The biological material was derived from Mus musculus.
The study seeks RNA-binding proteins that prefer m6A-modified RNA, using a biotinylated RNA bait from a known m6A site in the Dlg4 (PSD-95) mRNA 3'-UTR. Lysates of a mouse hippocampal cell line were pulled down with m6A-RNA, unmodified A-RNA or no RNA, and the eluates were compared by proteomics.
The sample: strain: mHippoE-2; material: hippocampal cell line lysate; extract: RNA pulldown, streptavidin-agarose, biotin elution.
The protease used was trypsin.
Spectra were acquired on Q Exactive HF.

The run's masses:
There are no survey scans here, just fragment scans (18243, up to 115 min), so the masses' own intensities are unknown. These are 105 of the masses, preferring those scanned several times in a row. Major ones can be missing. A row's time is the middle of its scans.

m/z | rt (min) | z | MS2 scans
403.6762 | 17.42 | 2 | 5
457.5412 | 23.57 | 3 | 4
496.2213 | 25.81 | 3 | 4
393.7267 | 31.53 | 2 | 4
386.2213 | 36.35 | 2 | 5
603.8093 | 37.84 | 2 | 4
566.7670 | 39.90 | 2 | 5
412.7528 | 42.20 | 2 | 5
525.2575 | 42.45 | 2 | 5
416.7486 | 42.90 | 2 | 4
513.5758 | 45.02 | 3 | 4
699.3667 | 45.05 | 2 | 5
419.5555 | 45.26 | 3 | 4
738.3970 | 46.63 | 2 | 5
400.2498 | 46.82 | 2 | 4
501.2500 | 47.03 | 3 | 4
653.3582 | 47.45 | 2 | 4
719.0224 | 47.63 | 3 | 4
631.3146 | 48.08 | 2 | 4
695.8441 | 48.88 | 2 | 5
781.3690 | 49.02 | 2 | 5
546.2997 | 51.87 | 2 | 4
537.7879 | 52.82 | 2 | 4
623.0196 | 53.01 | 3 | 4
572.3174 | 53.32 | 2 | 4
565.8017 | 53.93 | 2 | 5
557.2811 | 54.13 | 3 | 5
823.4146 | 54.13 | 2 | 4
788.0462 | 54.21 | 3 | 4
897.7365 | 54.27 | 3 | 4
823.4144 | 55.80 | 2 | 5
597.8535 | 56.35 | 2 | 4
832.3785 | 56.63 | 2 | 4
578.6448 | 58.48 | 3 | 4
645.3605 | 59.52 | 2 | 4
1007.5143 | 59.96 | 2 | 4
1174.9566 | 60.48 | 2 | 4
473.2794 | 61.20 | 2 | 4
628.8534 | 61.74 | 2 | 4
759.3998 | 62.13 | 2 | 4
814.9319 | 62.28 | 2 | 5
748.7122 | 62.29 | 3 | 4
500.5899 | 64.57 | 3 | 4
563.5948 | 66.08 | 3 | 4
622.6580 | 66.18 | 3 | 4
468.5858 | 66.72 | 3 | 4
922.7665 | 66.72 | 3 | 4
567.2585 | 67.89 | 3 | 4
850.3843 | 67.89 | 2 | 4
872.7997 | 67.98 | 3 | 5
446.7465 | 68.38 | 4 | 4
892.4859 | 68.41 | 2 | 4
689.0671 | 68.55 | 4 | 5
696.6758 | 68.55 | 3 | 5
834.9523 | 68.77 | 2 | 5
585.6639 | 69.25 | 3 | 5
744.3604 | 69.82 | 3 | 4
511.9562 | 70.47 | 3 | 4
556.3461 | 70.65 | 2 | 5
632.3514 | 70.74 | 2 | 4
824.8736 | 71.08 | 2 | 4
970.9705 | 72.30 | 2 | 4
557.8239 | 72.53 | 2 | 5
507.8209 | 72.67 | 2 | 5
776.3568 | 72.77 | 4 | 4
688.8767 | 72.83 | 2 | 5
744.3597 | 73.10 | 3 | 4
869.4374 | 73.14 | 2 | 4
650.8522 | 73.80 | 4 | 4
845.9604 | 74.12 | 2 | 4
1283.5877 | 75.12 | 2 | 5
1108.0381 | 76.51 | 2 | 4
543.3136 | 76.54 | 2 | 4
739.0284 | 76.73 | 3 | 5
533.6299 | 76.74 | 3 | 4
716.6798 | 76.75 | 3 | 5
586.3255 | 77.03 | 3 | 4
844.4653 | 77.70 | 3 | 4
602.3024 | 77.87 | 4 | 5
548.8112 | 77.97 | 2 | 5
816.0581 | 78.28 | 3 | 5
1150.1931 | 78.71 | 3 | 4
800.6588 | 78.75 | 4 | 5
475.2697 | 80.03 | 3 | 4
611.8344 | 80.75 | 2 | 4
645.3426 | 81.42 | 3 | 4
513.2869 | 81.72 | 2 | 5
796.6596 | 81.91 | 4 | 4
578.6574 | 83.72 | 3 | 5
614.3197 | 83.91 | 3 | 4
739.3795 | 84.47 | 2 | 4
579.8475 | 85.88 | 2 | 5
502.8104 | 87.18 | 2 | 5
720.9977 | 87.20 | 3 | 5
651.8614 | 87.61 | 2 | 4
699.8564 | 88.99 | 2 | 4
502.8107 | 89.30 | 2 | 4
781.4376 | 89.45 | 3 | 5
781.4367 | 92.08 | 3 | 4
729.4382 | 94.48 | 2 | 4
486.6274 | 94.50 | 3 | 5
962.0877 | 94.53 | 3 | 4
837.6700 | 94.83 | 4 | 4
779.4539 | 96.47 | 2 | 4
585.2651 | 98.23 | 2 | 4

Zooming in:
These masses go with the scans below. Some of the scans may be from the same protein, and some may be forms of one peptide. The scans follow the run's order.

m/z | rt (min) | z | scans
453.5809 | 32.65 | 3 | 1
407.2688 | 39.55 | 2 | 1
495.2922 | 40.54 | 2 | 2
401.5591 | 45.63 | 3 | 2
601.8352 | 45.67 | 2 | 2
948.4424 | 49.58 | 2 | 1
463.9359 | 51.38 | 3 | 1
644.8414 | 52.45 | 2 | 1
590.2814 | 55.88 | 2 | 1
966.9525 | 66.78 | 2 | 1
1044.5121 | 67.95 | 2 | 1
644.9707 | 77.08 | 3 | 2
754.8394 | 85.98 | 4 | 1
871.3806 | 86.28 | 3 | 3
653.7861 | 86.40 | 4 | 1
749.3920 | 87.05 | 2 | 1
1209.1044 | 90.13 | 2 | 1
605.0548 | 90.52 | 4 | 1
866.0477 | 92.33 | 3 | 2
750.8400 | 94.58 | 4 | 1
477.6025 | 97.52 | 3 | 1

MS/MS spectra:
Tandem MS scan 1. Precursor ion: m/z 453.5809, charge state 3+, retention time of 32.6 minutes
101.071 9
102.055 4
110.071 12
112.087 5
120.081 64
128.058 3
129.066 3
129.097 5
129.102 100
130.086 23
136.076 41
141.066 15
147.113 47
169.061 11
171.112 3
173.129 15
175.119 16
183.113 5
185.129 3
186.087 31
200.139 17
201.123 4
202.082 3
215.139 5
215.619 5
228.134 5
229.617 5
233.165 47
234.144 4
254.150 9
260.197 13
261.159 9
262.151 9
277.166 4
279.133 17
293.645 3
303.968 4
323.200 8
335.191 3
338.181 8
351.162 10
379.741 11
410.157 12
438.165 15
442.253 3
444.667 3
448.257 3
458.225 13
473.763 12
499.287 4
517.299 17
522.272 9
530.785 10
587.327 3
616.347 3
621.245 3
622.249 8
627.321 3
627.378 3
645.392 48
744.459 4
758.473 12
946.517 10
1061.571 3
Sequences that fit: {"ANINSDNEKIIK": "99%"}
From: ATP-dependent DNA/RNA helicase DHX36 (Dhx36, Q8VHK9)
Fragment matches: 102.055 is imm(E); 129.102 is y1-H2O; 130.086 is y1-NH3; 147.113 is y1; 169.061 is b2-NH3; 186.087 is b2; 260.197 is y2; 473.763 is y8++; 522.272 is y9-NH3++; 530.785 is y9++; 587.327 is y10++; 744.459 is y6; 946.517 is y8

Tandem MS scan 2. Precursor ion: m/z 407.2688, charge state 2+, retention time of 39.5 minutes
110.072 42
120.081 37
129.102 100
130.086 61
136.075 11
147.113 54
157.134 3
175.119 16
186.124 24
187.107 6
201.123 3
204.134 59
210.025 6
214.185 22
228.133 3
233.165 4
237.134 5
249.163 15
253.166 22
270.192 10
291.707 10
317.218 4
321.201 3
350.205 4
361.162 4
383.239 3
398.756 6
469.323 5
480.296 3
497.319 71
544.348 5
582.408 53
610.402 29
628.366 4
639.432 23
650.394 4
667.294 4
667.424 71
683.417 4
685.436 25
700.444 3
Sequences that fit: {"IRLNLGK": "98%"}
From: ATP-dependent DNA/RNA helicase DHX36 (Dhx36, Q8VHK9) (or a close relative)
Fragment matches: 129.102 is y1-H2O; 130.086 is y1-NH3; 147.113 is y1; 186.124 is y2-H2O; 187.107 is y2-NH3; 204.134 is y2; 228.133 is internal LN; 249.163 is b4++; 253.166 is b2-NH3; 270.192 is b2; 317.218 is y3; 398.756 is precursor-NH3++; 469.323 is a4; 480.296 is b4-NH3; 497.319 is b4; 544.348 is y5; 582.408 is a5; 610.402 is b5; 639.432 is a6; 650.394 is b6-NH3; 667.424 is b6; 683.417 is y6-NH3; 700.444 is y6

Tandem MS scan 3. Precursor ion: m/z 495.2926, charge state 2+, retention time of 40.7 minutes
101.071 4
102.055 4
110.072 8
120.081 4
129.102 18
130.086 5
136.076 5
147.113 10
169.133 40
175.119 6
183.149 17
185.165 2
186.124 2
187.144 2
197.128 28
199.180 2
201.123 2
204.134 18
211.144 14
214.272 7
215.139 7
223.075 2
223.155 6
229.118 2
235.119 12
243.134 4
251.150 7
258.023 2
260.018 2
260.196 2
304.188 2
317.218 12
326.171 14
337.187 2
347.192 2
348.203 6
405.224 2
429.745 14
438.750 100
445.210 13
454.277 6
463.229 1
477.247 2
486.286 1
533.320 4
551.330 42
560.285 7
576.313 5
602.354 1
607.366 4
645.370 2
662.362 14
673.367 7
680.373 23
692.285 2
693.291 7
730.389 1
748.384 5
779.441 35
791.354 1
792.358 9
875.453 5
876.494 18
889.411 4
Sequences that fit: {"LPVEPHIGK": "50%", "LPVEPHLGK": "50%"}
Leucine and isoleucine cannot be told apart here.
From: ATP-dependent DNA/RNA helicase DHX36 (Dhx36, Q8VHK9) (or a close relative)
Fragment matches, assuming the first: 102.055 is imm(E); 110.072 is imm(H); 129.102 is y1-H2O; 130.086 is y1-NH3; 147.113 is y1; 169.133 is internal PV-CO; 183.149 is a2; 186.124 is y2-H2O; 197.128 is internal PV; 201.123 is internal VE-CO; 204.134 is y2; 211.144 is b2; 223.155 is internal HI-CO; 229.118 is internal VE; 235.119 is internal PH; 251.150 is internal HI; 317.218 is y3; 326.171 is internal PVE; 337.187 is b6++; 348.203 is internal PHI; 405.224 is internal PHIG; 429.745 is y8-H2O++; 438.750 is y8++; 454.277 is y4; 463.229 is internal VEPH; 477.247 is internal EPHI; 486.286 is precursor-H2O++; 551.330 is y5; 560.285 is internal PVEPH; 645.370 is a6; 662.362 is y6-H2O; 673.367 is b6; 680.373 is y6; 779.441 is y7; 876.494 is y8

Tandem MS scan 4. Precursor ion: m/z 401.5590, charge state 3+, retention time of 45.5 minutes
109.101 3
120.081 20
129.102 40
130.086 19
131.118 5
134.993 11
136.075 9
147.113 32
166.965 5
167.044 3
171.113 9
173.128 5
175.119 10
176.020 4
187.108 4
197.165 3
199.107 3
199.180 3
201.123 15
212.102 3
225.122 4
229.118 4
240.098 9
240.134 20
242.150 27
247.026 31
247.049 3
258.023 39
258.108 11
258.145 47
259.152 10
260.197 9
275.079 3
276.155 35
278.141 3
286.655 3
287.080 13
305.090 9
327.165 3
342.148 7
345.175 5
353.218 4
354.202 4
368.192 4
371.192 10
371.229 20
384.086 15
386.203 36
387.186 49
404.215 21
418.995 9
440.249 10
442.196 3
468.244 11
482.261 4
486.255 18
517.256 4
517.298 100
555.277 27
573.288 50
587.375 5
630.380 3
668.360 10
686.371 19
Sequences that fit: {"KELDSLLQEK": "99%"}
From: ATP-dependent DNA/RNA helicase DHX36 (Dhx36, Q8VHK9)
Fragment matches: 129.102 is y1-H2O; 130.086 is y1-NH3; 147.113 is y1; 173.128 is internal SL-CO; 201.123 is internal SL; 229.118 is internal LD; 240.098 is internal QE-H2O; 240.134 is b2-H2O; 242.150 is internal LQ; 258.108 is internal QE; 258.145 is b2; 259.152 is y4++; 276.155 is y2; 278.141 is b5-H2O++; 353.218 is b3-H2O; 354.202 is b3-NH3; 371.192 is internal LQE; 371.229 is b3; 386.203 is y3-H2O; 387.186 is y3-NH3; 404.215 is y3; 468.244 is b4-H2O; 486.255 is b4; 517.298 is y4; 555.277 is b5-H2O; 573.288 is b5; 630.380 is y5; 668.360 is b6-H2O; 686.371 is b6

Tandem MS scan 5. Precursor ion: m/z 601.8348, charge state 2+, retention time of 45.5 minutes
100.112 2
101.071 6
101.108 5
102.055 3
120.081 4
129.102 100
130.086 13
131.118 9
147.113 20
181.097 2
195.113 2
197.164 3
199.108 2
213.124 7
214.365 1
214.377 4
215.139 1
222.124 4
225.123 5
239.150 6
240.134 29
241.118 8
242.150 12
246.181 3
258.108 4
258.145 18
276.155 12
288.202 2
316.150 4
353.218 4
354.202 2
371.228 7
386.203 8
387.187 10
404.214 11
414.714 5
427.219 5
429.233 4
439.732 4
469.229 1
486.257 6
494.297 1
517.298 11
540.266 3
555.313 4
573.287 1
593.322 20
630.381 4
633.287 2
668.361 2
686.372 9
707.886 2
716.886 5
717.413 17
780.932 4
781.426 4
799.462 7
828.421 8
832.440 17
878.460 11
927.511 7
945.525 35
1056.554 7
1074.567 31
Same neutral mass as scan 4, in a different charge state and at about the same time. Recurring here: that scan's b4, b5, b6, y1, y2, y3, y4 and y5.
Sequences that fit: {"KELDSLLQEK": "99%"}
From: ATP-dependent DNA/RNA helicase DHX36 (Dhx36, Q8VHK9)
Fragment matches: 101.071 is imm(Q); 101.108 is a1; 102.055 is imm(E); 129.102 is y1-H2O; 130.086 is y1-NH3; 147.113 is y1; 240.134 is b2-H2O; 241.118 is b2-NH3; 242.150 is internal LQ; 258.108 is internal QE; 258.145 is b2; 276.155 is y2; 316.150 is internal LDS; 353.218 is b3-H2O; 354.202 is b3-NH3; 371.228 is b3; 386.203 is y3-H2O; 387.187 is y3-NH3; 404.214 is y3; 429.233 is internal LDSL; 469.229 is b4-NH3; 486.257 is b4; 517.298 is y4; 573.287 is b5; 593.322 is precursor-NH3++; 630.381 is y5; 668.361 is b6-H2O; 686.372 is b6; 717.413 is y6; 799.462 is b7; 832.440 is y7; 927.511 is b8; 945.525 is y8; 1056.554 is b9; 1074.567 is y9

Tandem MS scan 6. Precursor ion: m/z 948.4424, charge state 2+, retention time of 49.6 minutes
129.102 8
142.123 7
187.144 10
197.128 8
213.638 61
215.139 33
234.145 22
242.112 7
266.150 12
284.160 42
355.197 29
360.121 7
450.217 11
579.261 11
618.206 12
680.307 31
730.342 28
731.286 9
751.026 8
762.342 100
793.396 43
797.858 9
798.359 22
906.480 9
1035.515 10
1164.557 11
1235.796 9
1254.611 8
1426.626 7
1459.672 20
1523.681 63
Sequences that fit: {"ITSAPDM(ox)EEILTESESK": "99%"}
From: Translin-associated protein X (Tsnax, Q9QZE7)
Fragment matches: 129.102 is y1-H2O; 187.144 is a2; 197.128 is b2-H2O; 215.139 is b2; 234.145 is y2; 284.160 is b3-H2O; 355.197 is b4-H2O; 360.121 is internal PDM(ox); 450.217 is y4; 579.261 is y5; 618.206 is internal PDM(ox)EE; 680.307 is y6; 730.342 is y13-CH4SO++; 731.286 is internal PDM(ox)EEI; 762.342 is y13++; 793.396 is y7; 797.858 is y14++; 906.480 is y8; 1035.515 is y9; 1164.557 is y10; 1426.626 is y12; 1459.672 is y13-CH4SO; 1523.681 is y13

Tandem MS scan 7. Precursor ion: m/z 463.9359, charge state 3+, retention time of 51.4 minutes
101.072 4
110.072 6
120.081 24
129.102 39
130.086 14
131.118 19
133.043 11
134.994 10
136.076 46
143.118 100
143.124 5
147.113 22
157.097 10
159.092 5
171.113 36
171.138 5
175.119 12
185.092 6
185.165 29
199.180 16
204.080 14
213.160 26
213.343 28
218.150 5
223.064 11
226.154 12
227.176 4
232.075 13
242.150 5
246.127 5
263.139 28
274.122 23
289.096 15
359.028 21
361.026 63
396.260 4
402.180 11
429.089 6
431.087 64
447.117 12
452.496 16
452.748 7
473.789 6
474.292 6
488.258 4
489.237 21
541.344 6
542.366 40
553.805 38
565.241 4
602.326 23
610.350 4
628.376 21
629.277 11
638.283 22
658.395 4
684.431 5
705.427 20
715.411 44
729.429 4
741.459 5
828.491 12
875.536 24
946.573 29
Sequences that fit: {"AVIC(cam)AGLYPKVAK": "99%"}
From: ATP-dependent DNA/RNA helicase DHX36 (Dhx36, Q8VHK9)
Fragment matches: 129.102 is y1-H2O; 130.086 is y1-NH3; 133.043 is imm(C(cam)); 136.076 is imm(Y); 143.118 is a2; 147.113 is y1; 171.113 is b2; 218.150 is y2; 242.150 is internal AGL; 289.096 is internal C(cam)AG; 396.260 is internal PKVA; 402.180 is internal IC(cam)AG; 473.789 is y9++; 474.292 is y9++ isotope; 542.366 is y5; 553.805 is y10++; 610.350 is y11++; 705.427 is y6; 875.536 is y8; 946.573 is y9

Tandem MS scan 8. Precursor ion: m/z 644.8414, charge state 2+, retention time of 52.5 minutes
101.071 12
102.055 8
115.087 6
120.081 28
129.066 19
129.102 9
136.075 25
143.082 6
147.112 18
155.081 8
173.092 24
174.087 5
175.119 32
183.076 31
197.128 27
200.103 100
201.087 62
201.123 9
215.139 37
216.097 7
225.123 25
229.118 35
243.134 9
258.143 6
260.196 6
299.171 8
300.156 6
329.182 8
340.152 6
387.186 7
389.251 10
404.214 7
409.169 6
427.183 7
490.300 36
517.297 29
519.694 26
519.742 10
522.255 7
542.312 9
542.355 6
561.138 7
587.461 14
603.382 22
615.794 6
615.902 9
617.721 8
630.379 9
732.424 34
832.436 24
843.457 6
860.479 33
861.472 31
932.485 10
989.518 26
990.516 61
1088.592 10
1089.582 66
Sequences that fit: {"AEVEQQKDTLK": "99%"}
From: Cilia- and flagella-associated protein 58 (Cfap58, B2RW38)
Fragment matches: 101.071 is imm(Q); 102.055 is imm(E); 129.102 is y1-H2O; 147.112 is y1; 173.092 is a2; 183.076 is b2-H2O; 201.087 is b2; 260.196 is y2; 300.156 is b3; 732.424 is y6; 843.457 is y7-NH3; 860.479 is y7; 989.518 is y8; 1088.592 is y9

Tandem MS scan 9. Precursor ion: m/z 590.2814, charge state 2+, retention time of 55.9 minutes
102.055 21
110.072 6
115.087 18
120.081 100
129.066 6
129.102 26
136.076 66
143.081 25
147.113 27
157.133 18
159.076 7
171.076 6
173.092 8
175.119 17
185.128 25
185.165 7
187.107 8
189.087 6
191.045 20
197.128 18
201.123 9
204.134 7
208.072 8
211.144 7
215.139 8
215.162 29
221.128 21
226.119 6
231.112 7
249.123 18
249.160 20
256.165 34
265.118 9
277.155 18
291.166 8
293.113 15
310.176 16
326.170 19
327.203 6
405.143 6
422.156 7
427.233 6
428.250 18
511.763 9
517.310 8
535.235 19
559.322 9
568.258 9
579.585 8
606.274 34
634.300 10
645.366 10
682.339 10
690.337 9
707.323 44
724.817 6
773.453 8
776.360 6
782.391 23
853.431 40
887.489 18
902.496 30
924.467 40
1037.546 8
Sequences that fit: {"(pyro)-QLTFTAEDSGK": "99%"}
From: Translin-associated protein X (Tsnax, Q9QZE7)
Fragment matches: 102.055 is imm(E); 120.081 is imm(F); 129.102 is y1-H2O; 147.113 is y1; 187.107 is y2-NH3; 197.128 is a2; 204.134 is y2; 291.166 is y3; 326.170 is b3; 535.235 is y5; 606.274 is y6; 707.323 is y7

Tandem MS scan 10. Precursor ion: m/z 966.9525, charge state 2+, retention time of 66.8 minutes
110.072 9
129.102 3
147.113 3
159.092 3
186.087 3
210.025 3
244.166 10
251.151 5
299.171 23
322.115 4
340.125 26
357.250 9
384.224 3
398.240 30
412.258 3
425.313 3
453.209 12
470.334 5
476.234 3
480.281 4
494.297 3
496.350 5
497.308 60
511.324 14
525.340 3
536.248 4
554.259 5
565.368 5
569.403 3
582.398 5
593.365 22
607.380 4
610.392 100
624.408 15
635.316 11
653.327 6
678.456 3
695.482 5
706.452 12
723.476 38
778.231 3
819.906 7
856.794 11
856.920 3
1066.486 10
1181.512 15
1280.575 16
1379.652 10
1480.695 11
Sequences that fit: {"SDHLTVVN(deam)AFEGWEEAK": "99%"}
From: ATP-dependent DNA/RNA helicase DHX36 (Dhx36, Q8VHK9)
Fragment matches: 110.072 is imm(H); 129.102 is y1-H2O; 147.113 is y1; 159.092 is imm(W); 322.115 is b3-H2O; 340.125 is b3; 453.209 is b4; 476.234 is y4; 536.248 is b5-H2O; 554.259 is b5; 635.316 is b6-H2O; 653.327 is b6; 856.920 is y15-H2O++; 1066.486 is y9; 1181.512 is y10; 1280.575 is y11; 1379.652 is y12; 1480.695 is y13

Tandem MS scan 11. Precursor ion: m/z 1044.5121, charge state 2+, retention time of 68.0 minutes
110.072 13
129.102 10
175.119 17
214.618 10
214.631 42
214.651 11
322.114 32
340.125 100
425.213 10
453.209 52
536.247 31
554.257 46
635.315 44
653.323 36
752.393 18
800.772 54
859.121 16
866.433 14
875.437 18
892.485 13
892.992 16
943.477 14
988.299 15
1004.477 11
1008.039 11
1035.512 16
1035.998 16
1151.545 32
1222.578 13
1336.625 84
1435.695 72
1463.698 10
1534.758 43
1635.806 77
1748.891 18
Against scan 10, the neutral mass is about 155.12 Da heavier. The peaks in common include scan 10's b3, b4, b5 and b6. Shifted by that mass: scan 10's y10 to 1336.625 (y11 here), y11 to 1435.695 (y12 here), y12 to 1534.758 (y13 here), y13 to 1635.806 (y14 here).
Sequences that fit: {"SDHLTVVNAFEGWEEAKR": "99%"}
From: ATP-dependent DNA/RNA helicase DHX36 (Dhx36, Q8VHK9)
Fragment matches: 110.072 is imm(H); 175.119 is y1; 322.114 is b3-H2O; 340.125 is b3; 425.213 is a4; 453.209 is b4; 536.247 is b5-H2O; 554.257 is b5; 635.315 is b6-H2O; 653.323 is b6; 752.393 is b7; 866.433 is b8; 875.437 is y7; 943.477 is y16++; 1004.477 is y8; 1035.512 is precursor-H2O++; 1035.998 is precursor-NH3++; 1151.545 is y9; 1222.578 is y10; 1336.625 is y11; 1435.695 is y12; 1534.758 is y13; 1635.806 is y14; 1748.891 is y15

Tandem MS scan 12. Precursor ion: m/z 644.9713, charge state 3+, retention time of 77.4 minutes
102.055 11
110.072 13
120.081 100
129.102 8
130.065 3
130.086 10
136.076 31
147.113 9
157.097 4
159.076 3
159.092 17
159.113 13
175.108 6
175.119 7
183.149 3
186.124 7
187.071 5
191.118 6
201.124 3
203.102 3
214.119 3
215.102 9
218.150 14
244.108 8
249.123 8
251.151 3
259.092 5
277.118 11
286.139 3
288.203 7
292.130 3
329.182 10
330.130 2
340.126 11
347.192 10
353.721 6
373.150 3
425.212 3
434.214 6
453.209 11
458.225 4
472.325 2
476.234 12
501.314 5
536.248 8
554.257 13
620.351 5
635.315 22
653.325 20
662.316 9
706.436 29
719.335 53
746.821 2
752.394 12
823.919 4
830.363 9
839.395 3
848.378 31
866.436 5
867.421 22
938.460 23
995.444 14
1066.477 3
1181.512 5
The same neutral mass as scan 10, at another charge, but 11 min later. Shared peaks include that scan's b3, b4, b5, b6, y1, y4, y9 and y10.
Sequences that fit: {"SDHLTVVN(deam)AFEGWEEAK": "99%"}
From: ATP-dependent DNA/RNA helicase DHX36 (Dhx36, Q8VHK9)
Fragment matches: 102.055 is imm(E); 110.072 is imm(H); 120.081 is imm(F); 129.102 is y1-H2O; 130.086 is y1-NH3; 147.113 is y1; 159.076 is internal N(deam)A-CO; 159.092 is imm(W); 187.071 is internal N(deam)A; 201.124 is y2-NH3; 215.102 is internal VN(deam); 218.150 is y2; 244.108 is internal GW; 249.123 is internal FE-CO; 251.151 is internal HL; 259.092 is internal EE; 277.118 is internal FE; 286.139 is internal VN(deam)A; 329.182 is y3-H2O; 330.130 is internal EEA; 340.126 is b3; 347.192 is y3; 373.150 is internal EGW; 425.212 is b8-H2O++; 434.214 is b8++; 453.209 is b4; 458.225 is y4-H2O; 476.234 is y4; 536.248 is b5-H2O; 554.257 is b5; 635.315 is b6-H2O; 653.325 is b6; 662.316 is y5; 719.335 is y6; 752.394 is b7; 830.363 is y7-H2O; 848.378 is y7; 867.421 is b8; 938.460 is b9; 995.444 is y8; 1066.477 is y9; 1181.512 is y10

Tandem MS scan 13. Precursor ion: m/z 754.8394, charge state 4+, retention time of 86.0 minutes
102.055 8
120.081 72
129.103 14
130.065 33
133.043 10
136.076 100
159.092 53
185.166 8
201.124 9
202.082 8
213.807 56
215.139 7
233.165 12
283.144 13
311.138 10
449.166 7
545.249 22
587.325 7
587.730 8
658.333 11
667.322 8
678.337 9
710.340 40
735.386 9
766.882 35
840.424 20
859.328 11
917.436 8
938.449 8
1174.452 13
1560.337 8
Sequences that fit: {"YEKDYC(cam)WEYFLSSNTLQMLHNM(ox)K": "90%"}
From: ATP-dependent DNA/RNA helicase DHX36 (Dhx36, Q8VHK9)
Fragment matches: 102.055 is imm(E); 120.081 is imm(F); 129.103 is y1-H2O; 133.043 is imm(C(cam)); 136.076 is imm(Y); 159.092 is imm(W); 201.124 is internal LS; 202.082 is internal SN; 215.139 is internal TL; 283.144 is internal YF-CO; 311.138 is internal YF; 545.249 is y4; 587.730 is b8++; 658.333 is y5; 678.337 is y12-CH4SO++; 710.340 is y12++; 766.882 is y13++; 840.424 is y14++; 859.328 is b6; 917.436 is y7; 1174.452 is b8

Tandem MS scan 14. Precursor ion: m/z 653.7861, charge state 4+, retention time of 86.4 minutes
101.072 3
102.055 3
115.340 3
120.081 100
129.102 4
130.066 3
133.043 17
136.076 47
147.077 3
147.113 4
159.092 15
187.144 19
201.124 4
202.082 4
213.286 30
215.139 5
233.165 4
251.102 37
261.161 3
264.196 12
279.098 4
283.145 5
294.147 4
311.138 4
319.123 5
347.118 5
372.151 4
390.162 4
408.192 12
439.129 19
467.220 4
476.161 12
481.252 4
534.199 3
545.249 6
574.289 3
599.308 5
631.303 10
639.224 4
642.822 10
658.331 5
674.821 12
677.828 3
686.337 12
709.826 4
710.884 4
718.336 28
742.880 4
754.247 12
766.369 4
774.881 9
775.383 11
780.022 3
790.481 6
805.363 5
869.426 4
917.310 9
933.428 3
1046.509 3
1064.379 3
Sequences that fit: {"DYC(cam)WEYFLSSNTLQM(ox)LHNM(ox)K": "99%"}
From: ATP-dependent DNA/RNA helicase DHX36 (Dhx36, Q8VHK9)
Fragment matches: 101.072 is imm(Q); 102.055 is imm(E); 120.081 is imm(F); 129.102 is y1-H2O; 133.043 is imm(C(cam)); 136.076 is imm(Y); 147.113 is y1; 159.092 is imm(W); 187.144 is internal TL-CO; 201.124 is internal LS; 202.082 is internal SN; 215.139 is internal TL; 233.165 is internal FL-CO; 251.102 is a2; 261.161 is internal FL; 279.098 is b2; 283.145 is internal YF-CO; 294.147 is y2; 311.138 is internal YF; 319.123 is internal C(cam)W-CO; 347.118 is internal C(cam)W; 390.162 is internal SSNT; 408.192 is y3; 439.129 is b3; 467.220 is y7++; 476.161 is internal C(cam)WE; 481.252 is y4-CH4SO; 545.249 is y4; 574.289 is y9++; 599.308 is y10-CH4SO++; 631.303 is y10++; 639.224 is internal YC(cam)WE; 642.822 is y11-CH4SO++; 658.331 is y5; 674.821 is y11++; 686.337 is y12-CH4SO++; 709.826 is y12-NH3++; 718.336 is y12++; 742.880 is y13-CH4SO++; 754.247 is b5; 766.369 is y13-NH3++; 774.881 is y13++; 775.383 is y13++ isotope; 805.363 is y6; 869.426 is y7-CH4SO; 917.310 is b6; 933.428 is y7; 1046.509 is y8; 1064.379 is b7

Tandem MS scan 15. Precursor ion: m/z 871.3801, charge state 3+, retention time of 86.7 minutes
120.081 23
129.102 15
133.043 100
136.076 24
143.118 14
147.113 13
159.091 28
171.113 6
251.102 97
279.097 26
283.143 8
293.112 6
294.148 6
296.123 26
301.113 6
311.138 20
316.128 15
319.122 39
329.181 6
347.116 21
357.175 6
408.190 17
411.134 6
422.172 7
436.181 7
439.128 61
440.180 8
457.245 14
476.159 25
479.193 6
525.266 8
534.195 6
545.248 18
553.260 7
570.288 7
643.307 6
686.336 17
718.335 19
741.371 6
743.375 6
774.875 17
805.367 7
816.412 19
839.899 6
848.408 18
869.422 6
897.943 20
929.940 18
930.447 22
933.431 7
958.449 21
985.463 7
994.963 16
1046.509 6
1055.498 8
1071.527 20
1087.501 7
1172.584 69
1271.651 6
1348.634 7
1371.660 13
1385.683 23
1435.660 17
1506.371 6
Same neutral mass as scan 14, in a different charge state and at about the same time. Recurring here: scan 14's y2, y3, y4, y6, y7, y8, y12++ and y13++.
Sequences that fit: {"DYC(cam)WEYFLSSNTLQM(ox)LHNM(ox)K": "99%"}
From: ATP-dependent DNA/RNA helicase DHX36 (Dhx36, Q8VHK9)
Fragment matches: 120.081 is imm(F); 129.102 is y1-H2O; 133.043 is imm(C(cam)); 136.076 is imm(Y); 147.113 is y1; 159.091 is imm(W); 251.102 is a2; 279.097 is b2; 283.143 is internal YF-CO; 293.112 is internal EY; 294.148 is y2; 311.138 is internal YF; 316.128 is internal WE; 319.122 is internal C(cam)W-CO; 329.181 is internal NTL; 347.116 is internal C(cam)W; 408.190 is y3; 411.134 is a3; 422.172 is internal EYF-H2O; 439.128 is b3; 440.180 is internal EYF; 476.159 is internal C(cam)WE; 479.193 is internal WEY; 545.248 is y4; 553.260 is internal EYFL; 686.336 is y12-CH4SO++; 718.335 is y12++; 741.371 is y6-CH4SO; 774.875 is y13++; 805.367 is y6; 816.412 is y14-CH4SO++; 839.899 is y14-NH3++; 848.408 is y14++; 869.422 is y7-CH4SO; 897.943 is y15-CH4SO++; 929.940 is y15++; 930.447 is y15++ isotope; 933.431 is y7; 985.463 is y16-H2O++; 1046.509 is y8; 1055.498 is y17-CH4SO++; 1087.501 is y17++; 1348.634 is y11; 1371.660 is y12-CH4SO; 1435.660 is y12

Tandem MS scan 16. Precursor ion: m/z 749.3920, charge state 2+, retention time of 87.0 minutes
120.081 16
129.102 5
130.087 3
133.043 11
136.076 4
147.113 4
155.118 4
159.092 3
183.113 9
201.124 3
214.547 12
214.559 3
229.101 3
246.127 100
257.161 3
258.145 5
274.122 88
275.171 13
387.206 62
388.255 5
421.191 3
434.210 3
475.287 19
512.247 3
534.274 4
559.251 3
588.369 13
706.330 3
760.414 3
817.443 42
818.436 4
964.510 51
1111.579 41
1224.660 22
Sequences that fit: {"C(cam)LLFFGGDISIQK": "99%"}
From: ATP-dependent DNA/RNA helicase DHX36 (Dhx36, Q8VHK9)
Fragment matches: 120.081 is imm(F); 129.102 is y1-H2O; 130.087 is y1-NH3; 133.043 is a1; 147.113 is y1; 183.113 is internal IS-H2O; 201.124 is internal IS; 246.127 is a2; 257.161 is y2-H2O; 258.145 is y2-NH3; 274.122 is b2; 275.171 is y2; 387.206 is b3; 388.255 is y3; 475.287 is y4; 534.274 is b4; 588.369 is y5; 760.414 is y7; 817.443 is y8; 964.510 is y9; 1111.579 is y10; 1224.660 is y11

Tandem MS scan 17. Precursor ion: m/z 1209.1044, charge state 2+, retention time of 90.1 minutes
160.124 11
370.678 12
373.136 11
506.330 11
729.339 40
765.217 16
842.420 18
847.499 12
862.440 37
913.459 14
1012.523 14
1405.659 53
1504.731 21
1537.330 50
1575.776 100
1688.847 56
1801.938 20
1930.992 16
Sequences that fit: {"DKDQEIIAVDEWIVFQSPER": "90%"}
From: ATP-dependent DNA/RNA helicase DHX36 (Dhx36, Q8VHK9)
Fragment matches: 373.136 is internal DQE; 729.339 is b6; 842.420 is b7; 862.440 is y7; 913.459 is b8; 1012.523 is b9; 1405.659 is y11; 1504.731 is y12; 1575.776 is y13; 1688.847 is y14; 1801.938 is y15; 1930.992 is y16

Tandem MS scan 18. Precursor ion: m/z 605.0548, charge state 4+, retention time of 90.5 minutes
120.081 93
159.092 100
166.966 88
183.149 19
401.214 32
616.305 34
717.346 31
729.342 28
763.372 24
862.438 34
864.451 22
Sequences that fit: {"DKDQEIIAVDEWIVFQSPER": "90%"}
From: ATP-dependent DNA/RNA helicase DHX36 (Dhx36, Q8VHK9)
Fragment matches: 120.081 is imm(F); 159.092 is imm(W); 401.214 is y3; 616.305 is y5; 729.342 is b6; 763.372 is y6; 862.438 is y7

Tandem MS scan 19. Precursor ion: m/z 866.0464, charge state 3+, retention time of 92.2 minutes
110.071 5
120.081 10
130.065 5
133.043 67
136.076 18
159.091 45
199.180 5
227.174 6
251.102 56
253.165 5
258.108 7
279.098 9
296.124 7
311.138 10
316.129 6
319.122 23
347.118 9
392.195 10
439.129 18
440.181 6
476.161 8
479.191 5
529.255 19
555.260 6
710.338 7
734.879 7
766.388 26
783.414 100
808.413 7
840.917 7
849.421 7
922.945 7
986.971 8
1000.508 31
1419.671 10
Relative to scan 14, the neutral mass is about 16.00 Da lighter. Recurring here: that scan's b2 and b3. Moved by the same mass, divided by the ion's charge: scan 14's y3 to 392.195, y4 to 529.255, y12++ to 710.338.
Sequences that fit: {"DYC(cam)WEYFLSSNTLQM(ox)LHNMK": "90%"}
From: ATP-dependent DNA/RNA helicase DHX36 (Dhx36, Q8VHK9)
Fragment matches: 110.071 is imm(H); 120.081 is imm(F); 133.043 is imm(C(cam)); 136.076 is imm(Y); 159.091 is imm(W); 251.102 is a2; 279.098 is b2; 392.195 is y3; 439.129 is b3; 440.181 is internal EYF; 476.161 is internal C(cam)WE; 479.191 is internal WEY; 529.255 is y4; 710.338 is y12++; 1419.671 is y12

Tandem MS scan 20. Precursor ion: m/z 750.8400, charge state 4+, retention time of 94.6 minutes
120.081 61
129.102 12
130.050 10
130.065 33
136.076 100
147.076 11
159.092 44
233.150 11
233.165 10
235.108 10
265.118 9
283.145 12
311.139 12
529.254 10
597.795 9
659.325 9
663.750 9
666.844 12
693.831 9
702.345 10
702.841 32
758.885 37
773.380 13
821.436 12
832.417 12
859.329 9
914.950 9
Against scan 13, the neutral mass is about 16.00 Da lighter. Recurring here: scan 13's b6. Moved by the same mass, divided by the ion's charge: scan 13's y4 to 529.254, y12++ to 702.345, y13++ to 758.885, y14++ to 832.417.
Sequences that fit: {"YEKDYC(cam)WEYFLSSNTLQMLHNMK": "90%"}
From: ATP-dependent DNA/RNA helicase DHX36 (Dhx36, Q8VHK9)
Fragment matches: 120.081 is imm(F); 129.102 is y1-H2O; 136.076 is imm(Y); 159.092 is imm(W); 265.118 is a2; 283.145 is internal YF-CO; 311.139 is internal YF; 529.254 is y4; 693.831 is y12-NH3++; 702.345 is y12++; 758.885 is y13++; 773.380 is y6; 832.417 is y14++; 859.329 is b6

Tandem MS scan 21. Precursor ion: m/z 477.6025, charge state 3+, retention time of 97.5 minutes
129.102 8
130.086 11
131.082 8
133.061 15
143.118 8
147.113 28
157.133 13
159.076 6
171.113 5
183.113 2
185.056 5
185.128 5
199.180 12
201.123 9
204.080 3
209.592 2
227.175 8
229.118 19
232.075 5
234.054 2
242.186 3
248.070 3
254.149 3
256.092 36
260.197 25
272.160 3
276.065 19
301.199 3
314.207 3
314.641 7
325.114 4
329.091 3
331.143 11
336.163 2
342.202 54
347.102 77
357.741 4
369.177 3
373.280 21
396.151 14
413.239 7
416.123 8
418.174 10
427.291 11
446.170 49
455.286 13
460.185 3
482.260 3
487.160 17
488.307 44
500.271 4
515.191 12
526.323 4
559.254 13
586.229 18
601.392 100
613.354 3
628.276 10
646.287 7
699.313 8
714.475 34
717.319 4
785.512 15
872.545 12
Sequences that fit: {"DC(cam)AVLSAILDLIK": "99%"}
From: ATP-dependent DNA/RNA helicase DHX36 (Dhx36, Q8VHK9)
Fragment matches: 129.102 is y1-H2O; 130.086 is y1-NH3; 131.082 is internal SA-CO; 143.118 is internal AV-CO; 147.113 is y1; 157.133 is internal AI-CO; 159.076 is internal SA; 171.113 is internal AV; 183.113 is internal LS-H2O; 185.128 is internal AI; 199.180 is internal IL-CO; 201.123 is internal LS; 204.080 is internal C(cam)A-CO; 227.175 is internal IL; 229.118 is internal LD; 232.075 is internal C(cam)A; 242.186 is y2-H2O; 248.070 is a2; 254.149 is internal LSA-H2O; 260.197 is y2; 272.160 is internal LSA; 276.065 is b2; 301.199 is y5++; 329.091 is b3-H2O; 331.143 is internal C(cam)AV; 342.202 is internal ILD; 347.102 is b3; 357.741 is y6++; 373.280 is y3; 413.239 is internal AILD; 418.174 is a4; 446.170 is b4; 455.286 is internal ILDL; 488.307 is y4; 559.254 is b5; 601.392 is y5; 628.276 is b6-H2O; 646.287 is b6; 699.313 is b7-H2O; 714.475 is y6; 717.319 is b7; 785.512 is y7; 872.545 is y8

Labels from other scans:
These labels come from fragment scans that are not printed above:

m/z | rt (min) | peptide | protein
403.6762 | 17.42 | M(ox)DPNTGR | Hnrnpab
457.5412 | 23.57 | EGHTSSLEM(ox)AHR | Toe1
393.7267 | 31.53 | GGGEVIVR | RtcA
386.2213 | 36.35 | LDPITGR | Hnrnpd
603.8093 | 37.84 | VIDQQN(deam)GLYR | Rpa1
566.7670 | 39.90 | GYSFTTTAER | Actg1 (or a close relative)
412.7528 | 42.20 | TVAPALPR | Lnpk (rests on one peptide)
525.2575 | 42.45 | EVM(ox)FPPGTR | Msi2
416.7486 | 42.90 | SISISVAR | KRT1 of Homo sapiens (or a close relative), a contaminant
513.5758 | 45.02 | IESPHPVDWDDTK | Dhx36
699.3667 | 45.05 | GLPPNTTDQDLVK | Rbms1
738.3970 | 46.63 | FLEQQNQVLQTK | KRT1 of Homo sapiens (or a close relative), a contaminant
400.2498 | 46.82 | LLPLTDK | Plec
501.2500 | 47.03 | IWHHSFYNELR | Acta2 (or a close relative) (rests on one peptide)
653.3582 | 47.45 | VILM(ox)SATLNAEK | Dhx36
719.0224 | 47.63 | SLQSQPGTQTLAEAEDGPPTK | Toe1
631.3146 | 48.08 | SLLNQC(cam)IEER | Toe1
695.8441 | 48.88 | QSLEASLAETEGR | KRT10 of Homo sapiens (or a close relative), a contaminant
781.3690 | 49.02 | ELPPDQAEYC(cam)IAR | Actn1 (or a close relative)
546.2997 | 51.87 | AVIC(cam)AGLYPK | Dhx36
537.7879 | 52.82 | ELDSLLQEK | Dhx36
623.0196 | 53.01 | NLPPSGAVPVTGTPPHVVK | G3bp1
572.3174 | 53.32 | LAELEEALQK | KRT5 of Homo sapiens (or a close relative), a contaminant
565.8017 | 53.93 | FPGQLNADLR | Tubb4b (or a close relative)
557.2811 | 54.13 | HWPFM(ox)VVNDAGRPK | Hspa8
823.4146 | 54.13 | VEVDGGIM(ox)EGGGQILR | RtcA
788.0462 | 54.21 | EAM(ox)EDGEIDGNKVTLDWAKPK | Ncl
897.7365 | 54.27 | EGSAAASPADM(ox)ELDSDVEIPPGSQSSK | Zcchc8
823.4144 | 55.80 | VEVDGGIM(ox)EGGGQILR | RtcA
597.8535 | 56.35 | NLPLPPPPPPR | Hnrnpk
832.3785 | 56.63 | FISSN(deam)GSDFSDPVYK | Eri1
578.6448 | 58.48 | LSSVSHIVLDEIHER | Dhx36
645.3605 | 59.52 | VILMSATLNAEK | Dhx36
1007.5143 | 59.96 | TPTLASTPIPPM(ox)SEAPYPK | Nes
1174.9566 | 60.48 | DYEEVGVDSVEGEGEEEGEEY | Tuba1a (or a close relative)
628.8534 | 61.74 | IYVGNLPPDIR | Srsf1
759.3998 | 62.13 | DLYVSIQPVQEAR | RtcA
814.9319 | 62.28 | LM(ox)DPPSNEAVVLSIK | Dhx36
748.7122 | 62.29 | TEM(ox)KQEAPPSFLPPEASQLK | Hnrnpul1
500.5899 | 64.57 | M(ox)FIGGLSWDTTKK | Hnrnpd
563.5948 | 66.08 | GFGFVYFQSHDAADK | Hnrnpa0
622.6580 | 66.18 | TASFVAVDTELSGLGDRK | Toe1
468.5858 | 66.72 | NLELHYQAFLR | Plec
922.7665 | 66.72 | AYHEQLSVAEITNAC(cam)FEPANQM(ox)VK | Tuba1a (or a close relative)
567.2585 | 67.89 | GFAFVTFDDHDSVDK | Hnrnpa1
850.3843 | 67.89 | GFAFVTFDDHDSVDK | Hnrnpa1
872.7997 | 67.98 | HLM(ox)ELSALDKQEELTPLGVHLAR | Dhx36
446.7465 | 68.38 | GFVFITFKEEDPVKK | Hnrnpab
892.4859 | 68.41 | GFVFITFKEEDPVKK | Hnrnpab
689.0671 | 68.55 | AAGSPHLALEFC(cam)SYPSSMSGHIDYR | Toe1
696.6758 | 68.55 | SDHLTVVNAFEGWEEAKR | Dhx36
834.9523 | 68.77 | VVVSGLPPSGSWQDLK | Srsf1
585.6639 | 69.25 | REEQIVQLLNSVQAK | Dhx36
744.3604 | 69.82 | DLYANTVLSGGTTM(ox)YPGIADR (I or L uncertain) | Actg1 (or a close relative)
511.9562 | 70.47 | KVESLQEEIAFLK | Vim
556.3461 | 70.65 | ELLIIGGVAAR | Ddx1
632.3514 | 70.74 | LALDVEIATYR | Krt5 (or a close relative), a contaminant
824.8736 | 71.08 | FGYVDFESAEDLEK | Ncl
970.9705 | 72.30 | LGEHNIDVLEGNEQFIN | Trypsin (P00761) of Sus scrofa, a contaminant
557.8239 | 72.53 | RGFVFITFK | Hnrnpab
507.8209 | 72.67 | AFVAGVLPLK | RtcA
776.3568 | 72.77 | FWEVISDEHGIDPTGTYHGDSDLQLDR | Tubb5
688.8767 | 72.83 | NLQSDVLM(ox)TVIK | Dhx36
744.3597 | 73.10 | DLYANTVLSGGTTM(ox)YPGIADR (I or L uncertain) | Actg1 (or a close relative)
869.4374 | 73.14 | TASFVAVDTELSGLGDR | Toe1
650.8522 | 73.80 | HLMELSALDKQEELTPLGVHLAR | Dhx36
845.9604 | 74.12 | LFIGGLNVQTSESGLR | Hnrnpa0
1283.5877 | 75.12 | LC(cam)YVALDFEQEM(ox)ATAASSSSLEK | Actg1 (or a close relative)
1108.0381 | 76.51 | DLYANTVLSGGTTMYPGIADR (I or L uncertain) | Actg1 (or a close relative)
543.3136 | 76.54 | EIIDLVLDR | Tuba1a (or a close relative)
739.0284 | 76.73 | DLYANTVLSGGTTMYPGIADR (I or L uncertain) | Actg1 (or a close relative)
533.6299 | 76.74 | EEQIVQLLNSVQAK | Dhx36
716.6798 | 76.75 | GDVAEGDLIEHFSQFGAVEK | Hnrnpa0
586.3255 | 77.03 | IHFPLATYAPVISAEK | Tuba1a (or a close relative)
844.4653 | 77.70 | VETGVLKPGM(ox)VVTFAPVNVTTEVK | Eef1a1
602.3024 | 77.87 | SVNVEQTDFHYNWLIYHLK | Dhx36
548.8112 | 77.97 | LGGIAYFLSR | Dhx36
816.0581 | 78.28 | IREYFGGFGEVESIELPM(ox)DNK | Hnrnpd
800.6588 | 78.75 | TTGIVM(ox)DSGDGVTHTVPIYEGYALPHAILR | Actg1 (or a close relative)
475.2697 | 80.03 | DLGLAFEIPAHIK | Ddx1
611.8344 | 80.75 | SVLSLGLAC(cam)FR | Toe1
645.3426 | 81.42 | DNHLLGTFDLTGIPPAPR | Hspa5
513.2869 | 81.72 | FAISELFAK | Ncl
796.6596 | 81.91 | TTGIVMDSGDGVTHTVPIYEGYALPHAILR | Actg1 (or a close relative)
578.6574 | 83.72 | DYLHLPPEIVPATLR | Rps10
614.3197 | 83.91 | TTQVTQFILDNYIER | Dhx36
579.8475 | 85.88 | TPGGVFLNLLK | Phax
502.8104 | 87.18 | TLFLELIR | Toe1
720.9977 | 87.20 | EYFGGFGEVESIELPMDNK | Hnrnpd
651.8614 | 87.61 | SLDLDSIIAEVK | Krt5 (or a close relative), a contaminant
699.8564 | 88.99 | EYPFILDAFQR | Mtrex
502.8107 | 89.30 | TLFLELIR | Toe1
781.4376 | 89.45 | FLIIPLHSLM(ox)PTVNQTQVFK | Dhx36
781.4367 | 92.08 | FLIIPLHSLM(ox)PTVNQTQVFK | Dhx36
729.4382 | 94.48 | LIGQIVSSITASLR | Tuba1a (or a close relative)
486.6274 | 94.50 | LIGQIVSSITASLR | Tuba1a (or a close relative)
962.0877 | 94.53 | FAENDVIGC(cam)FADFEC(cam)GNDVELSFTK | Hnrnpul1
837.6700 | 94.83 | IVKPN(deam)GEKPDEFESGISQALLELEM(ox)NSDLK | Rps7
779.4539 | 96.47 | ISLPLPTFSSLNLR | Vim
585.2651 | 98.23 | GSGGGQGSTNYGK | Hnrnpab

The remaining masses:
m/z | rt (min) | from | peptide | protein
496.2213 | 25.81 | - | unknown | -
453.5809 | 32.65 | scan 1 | ANINSDNEKIIK | Dhx36
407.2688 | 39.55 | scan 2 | IRLNLGK | Dhx36 (or a close relative)
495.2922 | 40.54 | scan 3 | LPVEPHIGK (I or L uncertain) | Dhx36 (or a close relative)
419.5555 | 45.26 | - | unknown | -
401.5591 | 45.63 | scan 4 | KELDSLLQEK | Dhx36
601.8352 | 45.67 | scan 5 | KELDSLLQEK | Dhx36
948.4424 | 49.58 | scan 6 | ITSAPDM(ox)EEILTESESK | Tsnax
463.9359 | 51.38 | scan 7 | AVIC(cam)AGLYPKVAK | Dhx36
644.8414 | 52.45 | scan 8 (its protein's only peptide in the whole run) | AEVEQQKDTLK | Cfap58 (rests on one peptide)
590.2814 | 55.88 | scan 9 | (pyro)-QLTFTAEDSGK | Tsnax
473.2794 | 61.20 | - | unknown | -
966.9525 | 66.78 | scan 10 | SDHLTVVN(deam)AFEGWEEAK | Dhx36
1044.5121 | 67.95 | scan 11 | SDHLTVVNAFEGWEEAKR | Dhx36
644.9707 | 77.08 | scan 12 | SDHLTVVN(deam)AFEGWEEAK | Dhx36
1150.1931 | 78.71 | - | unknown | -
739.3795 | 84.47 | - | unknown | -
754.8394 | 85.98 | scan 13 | YEKDYC(cam)WEYFLSSNTLQMLHNM(ox)K | Dhx36
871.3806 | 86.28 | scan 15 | DYC(cam)WEYFLSSNTLQM(ox)LHNM(ox)K | Dhx36
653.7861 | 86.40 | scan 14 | DYC(cam)WEYFLSSNTLQM(ox)LHNM(ox)K | Dhx36
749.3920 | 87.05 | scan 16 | C(cam)LLFFGGDISIQK | Dhx36
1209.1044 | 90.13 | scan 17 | DKDQEIIAVDEWIVFQSPER | Dhx36
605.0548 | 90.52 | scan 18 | DKDQEIIAVDEWIVFQSPER | Dhx36
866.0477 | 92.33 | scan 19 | DYC(cam)WEYFLSSNTLQM(ox)LHNMK | Dhx36
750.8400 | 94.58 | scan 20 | YEKDYC(cam)WEYFLSSNTLQMLHNMK | Dhx36
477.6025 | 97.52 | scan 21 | DC(cam)AVLSAILDLIK | Dhx36

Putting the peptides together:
- Scans 1, 2, 3, 4, 5, 7, 10, 11, 12, 13, 14, 15, 16, 17, 18, 19, 20 and 21: 12 peptides of ATP-dependent DNA/RNA helicase DHX36 (Dhx36, Q8VHK9). These scans cover residues 689-697, 747-764, 769-791, 814-845, 902-934, 944-953 and 969-981 of its 1001 residues. 2 of the peptides could also come from a close relative.
- Scans 6 and 9: 2 peptides of Translin-associated protein X (Tsnax, Q9QZE7). These scans cover residues 77-93 and 151-161 of its 290 residues.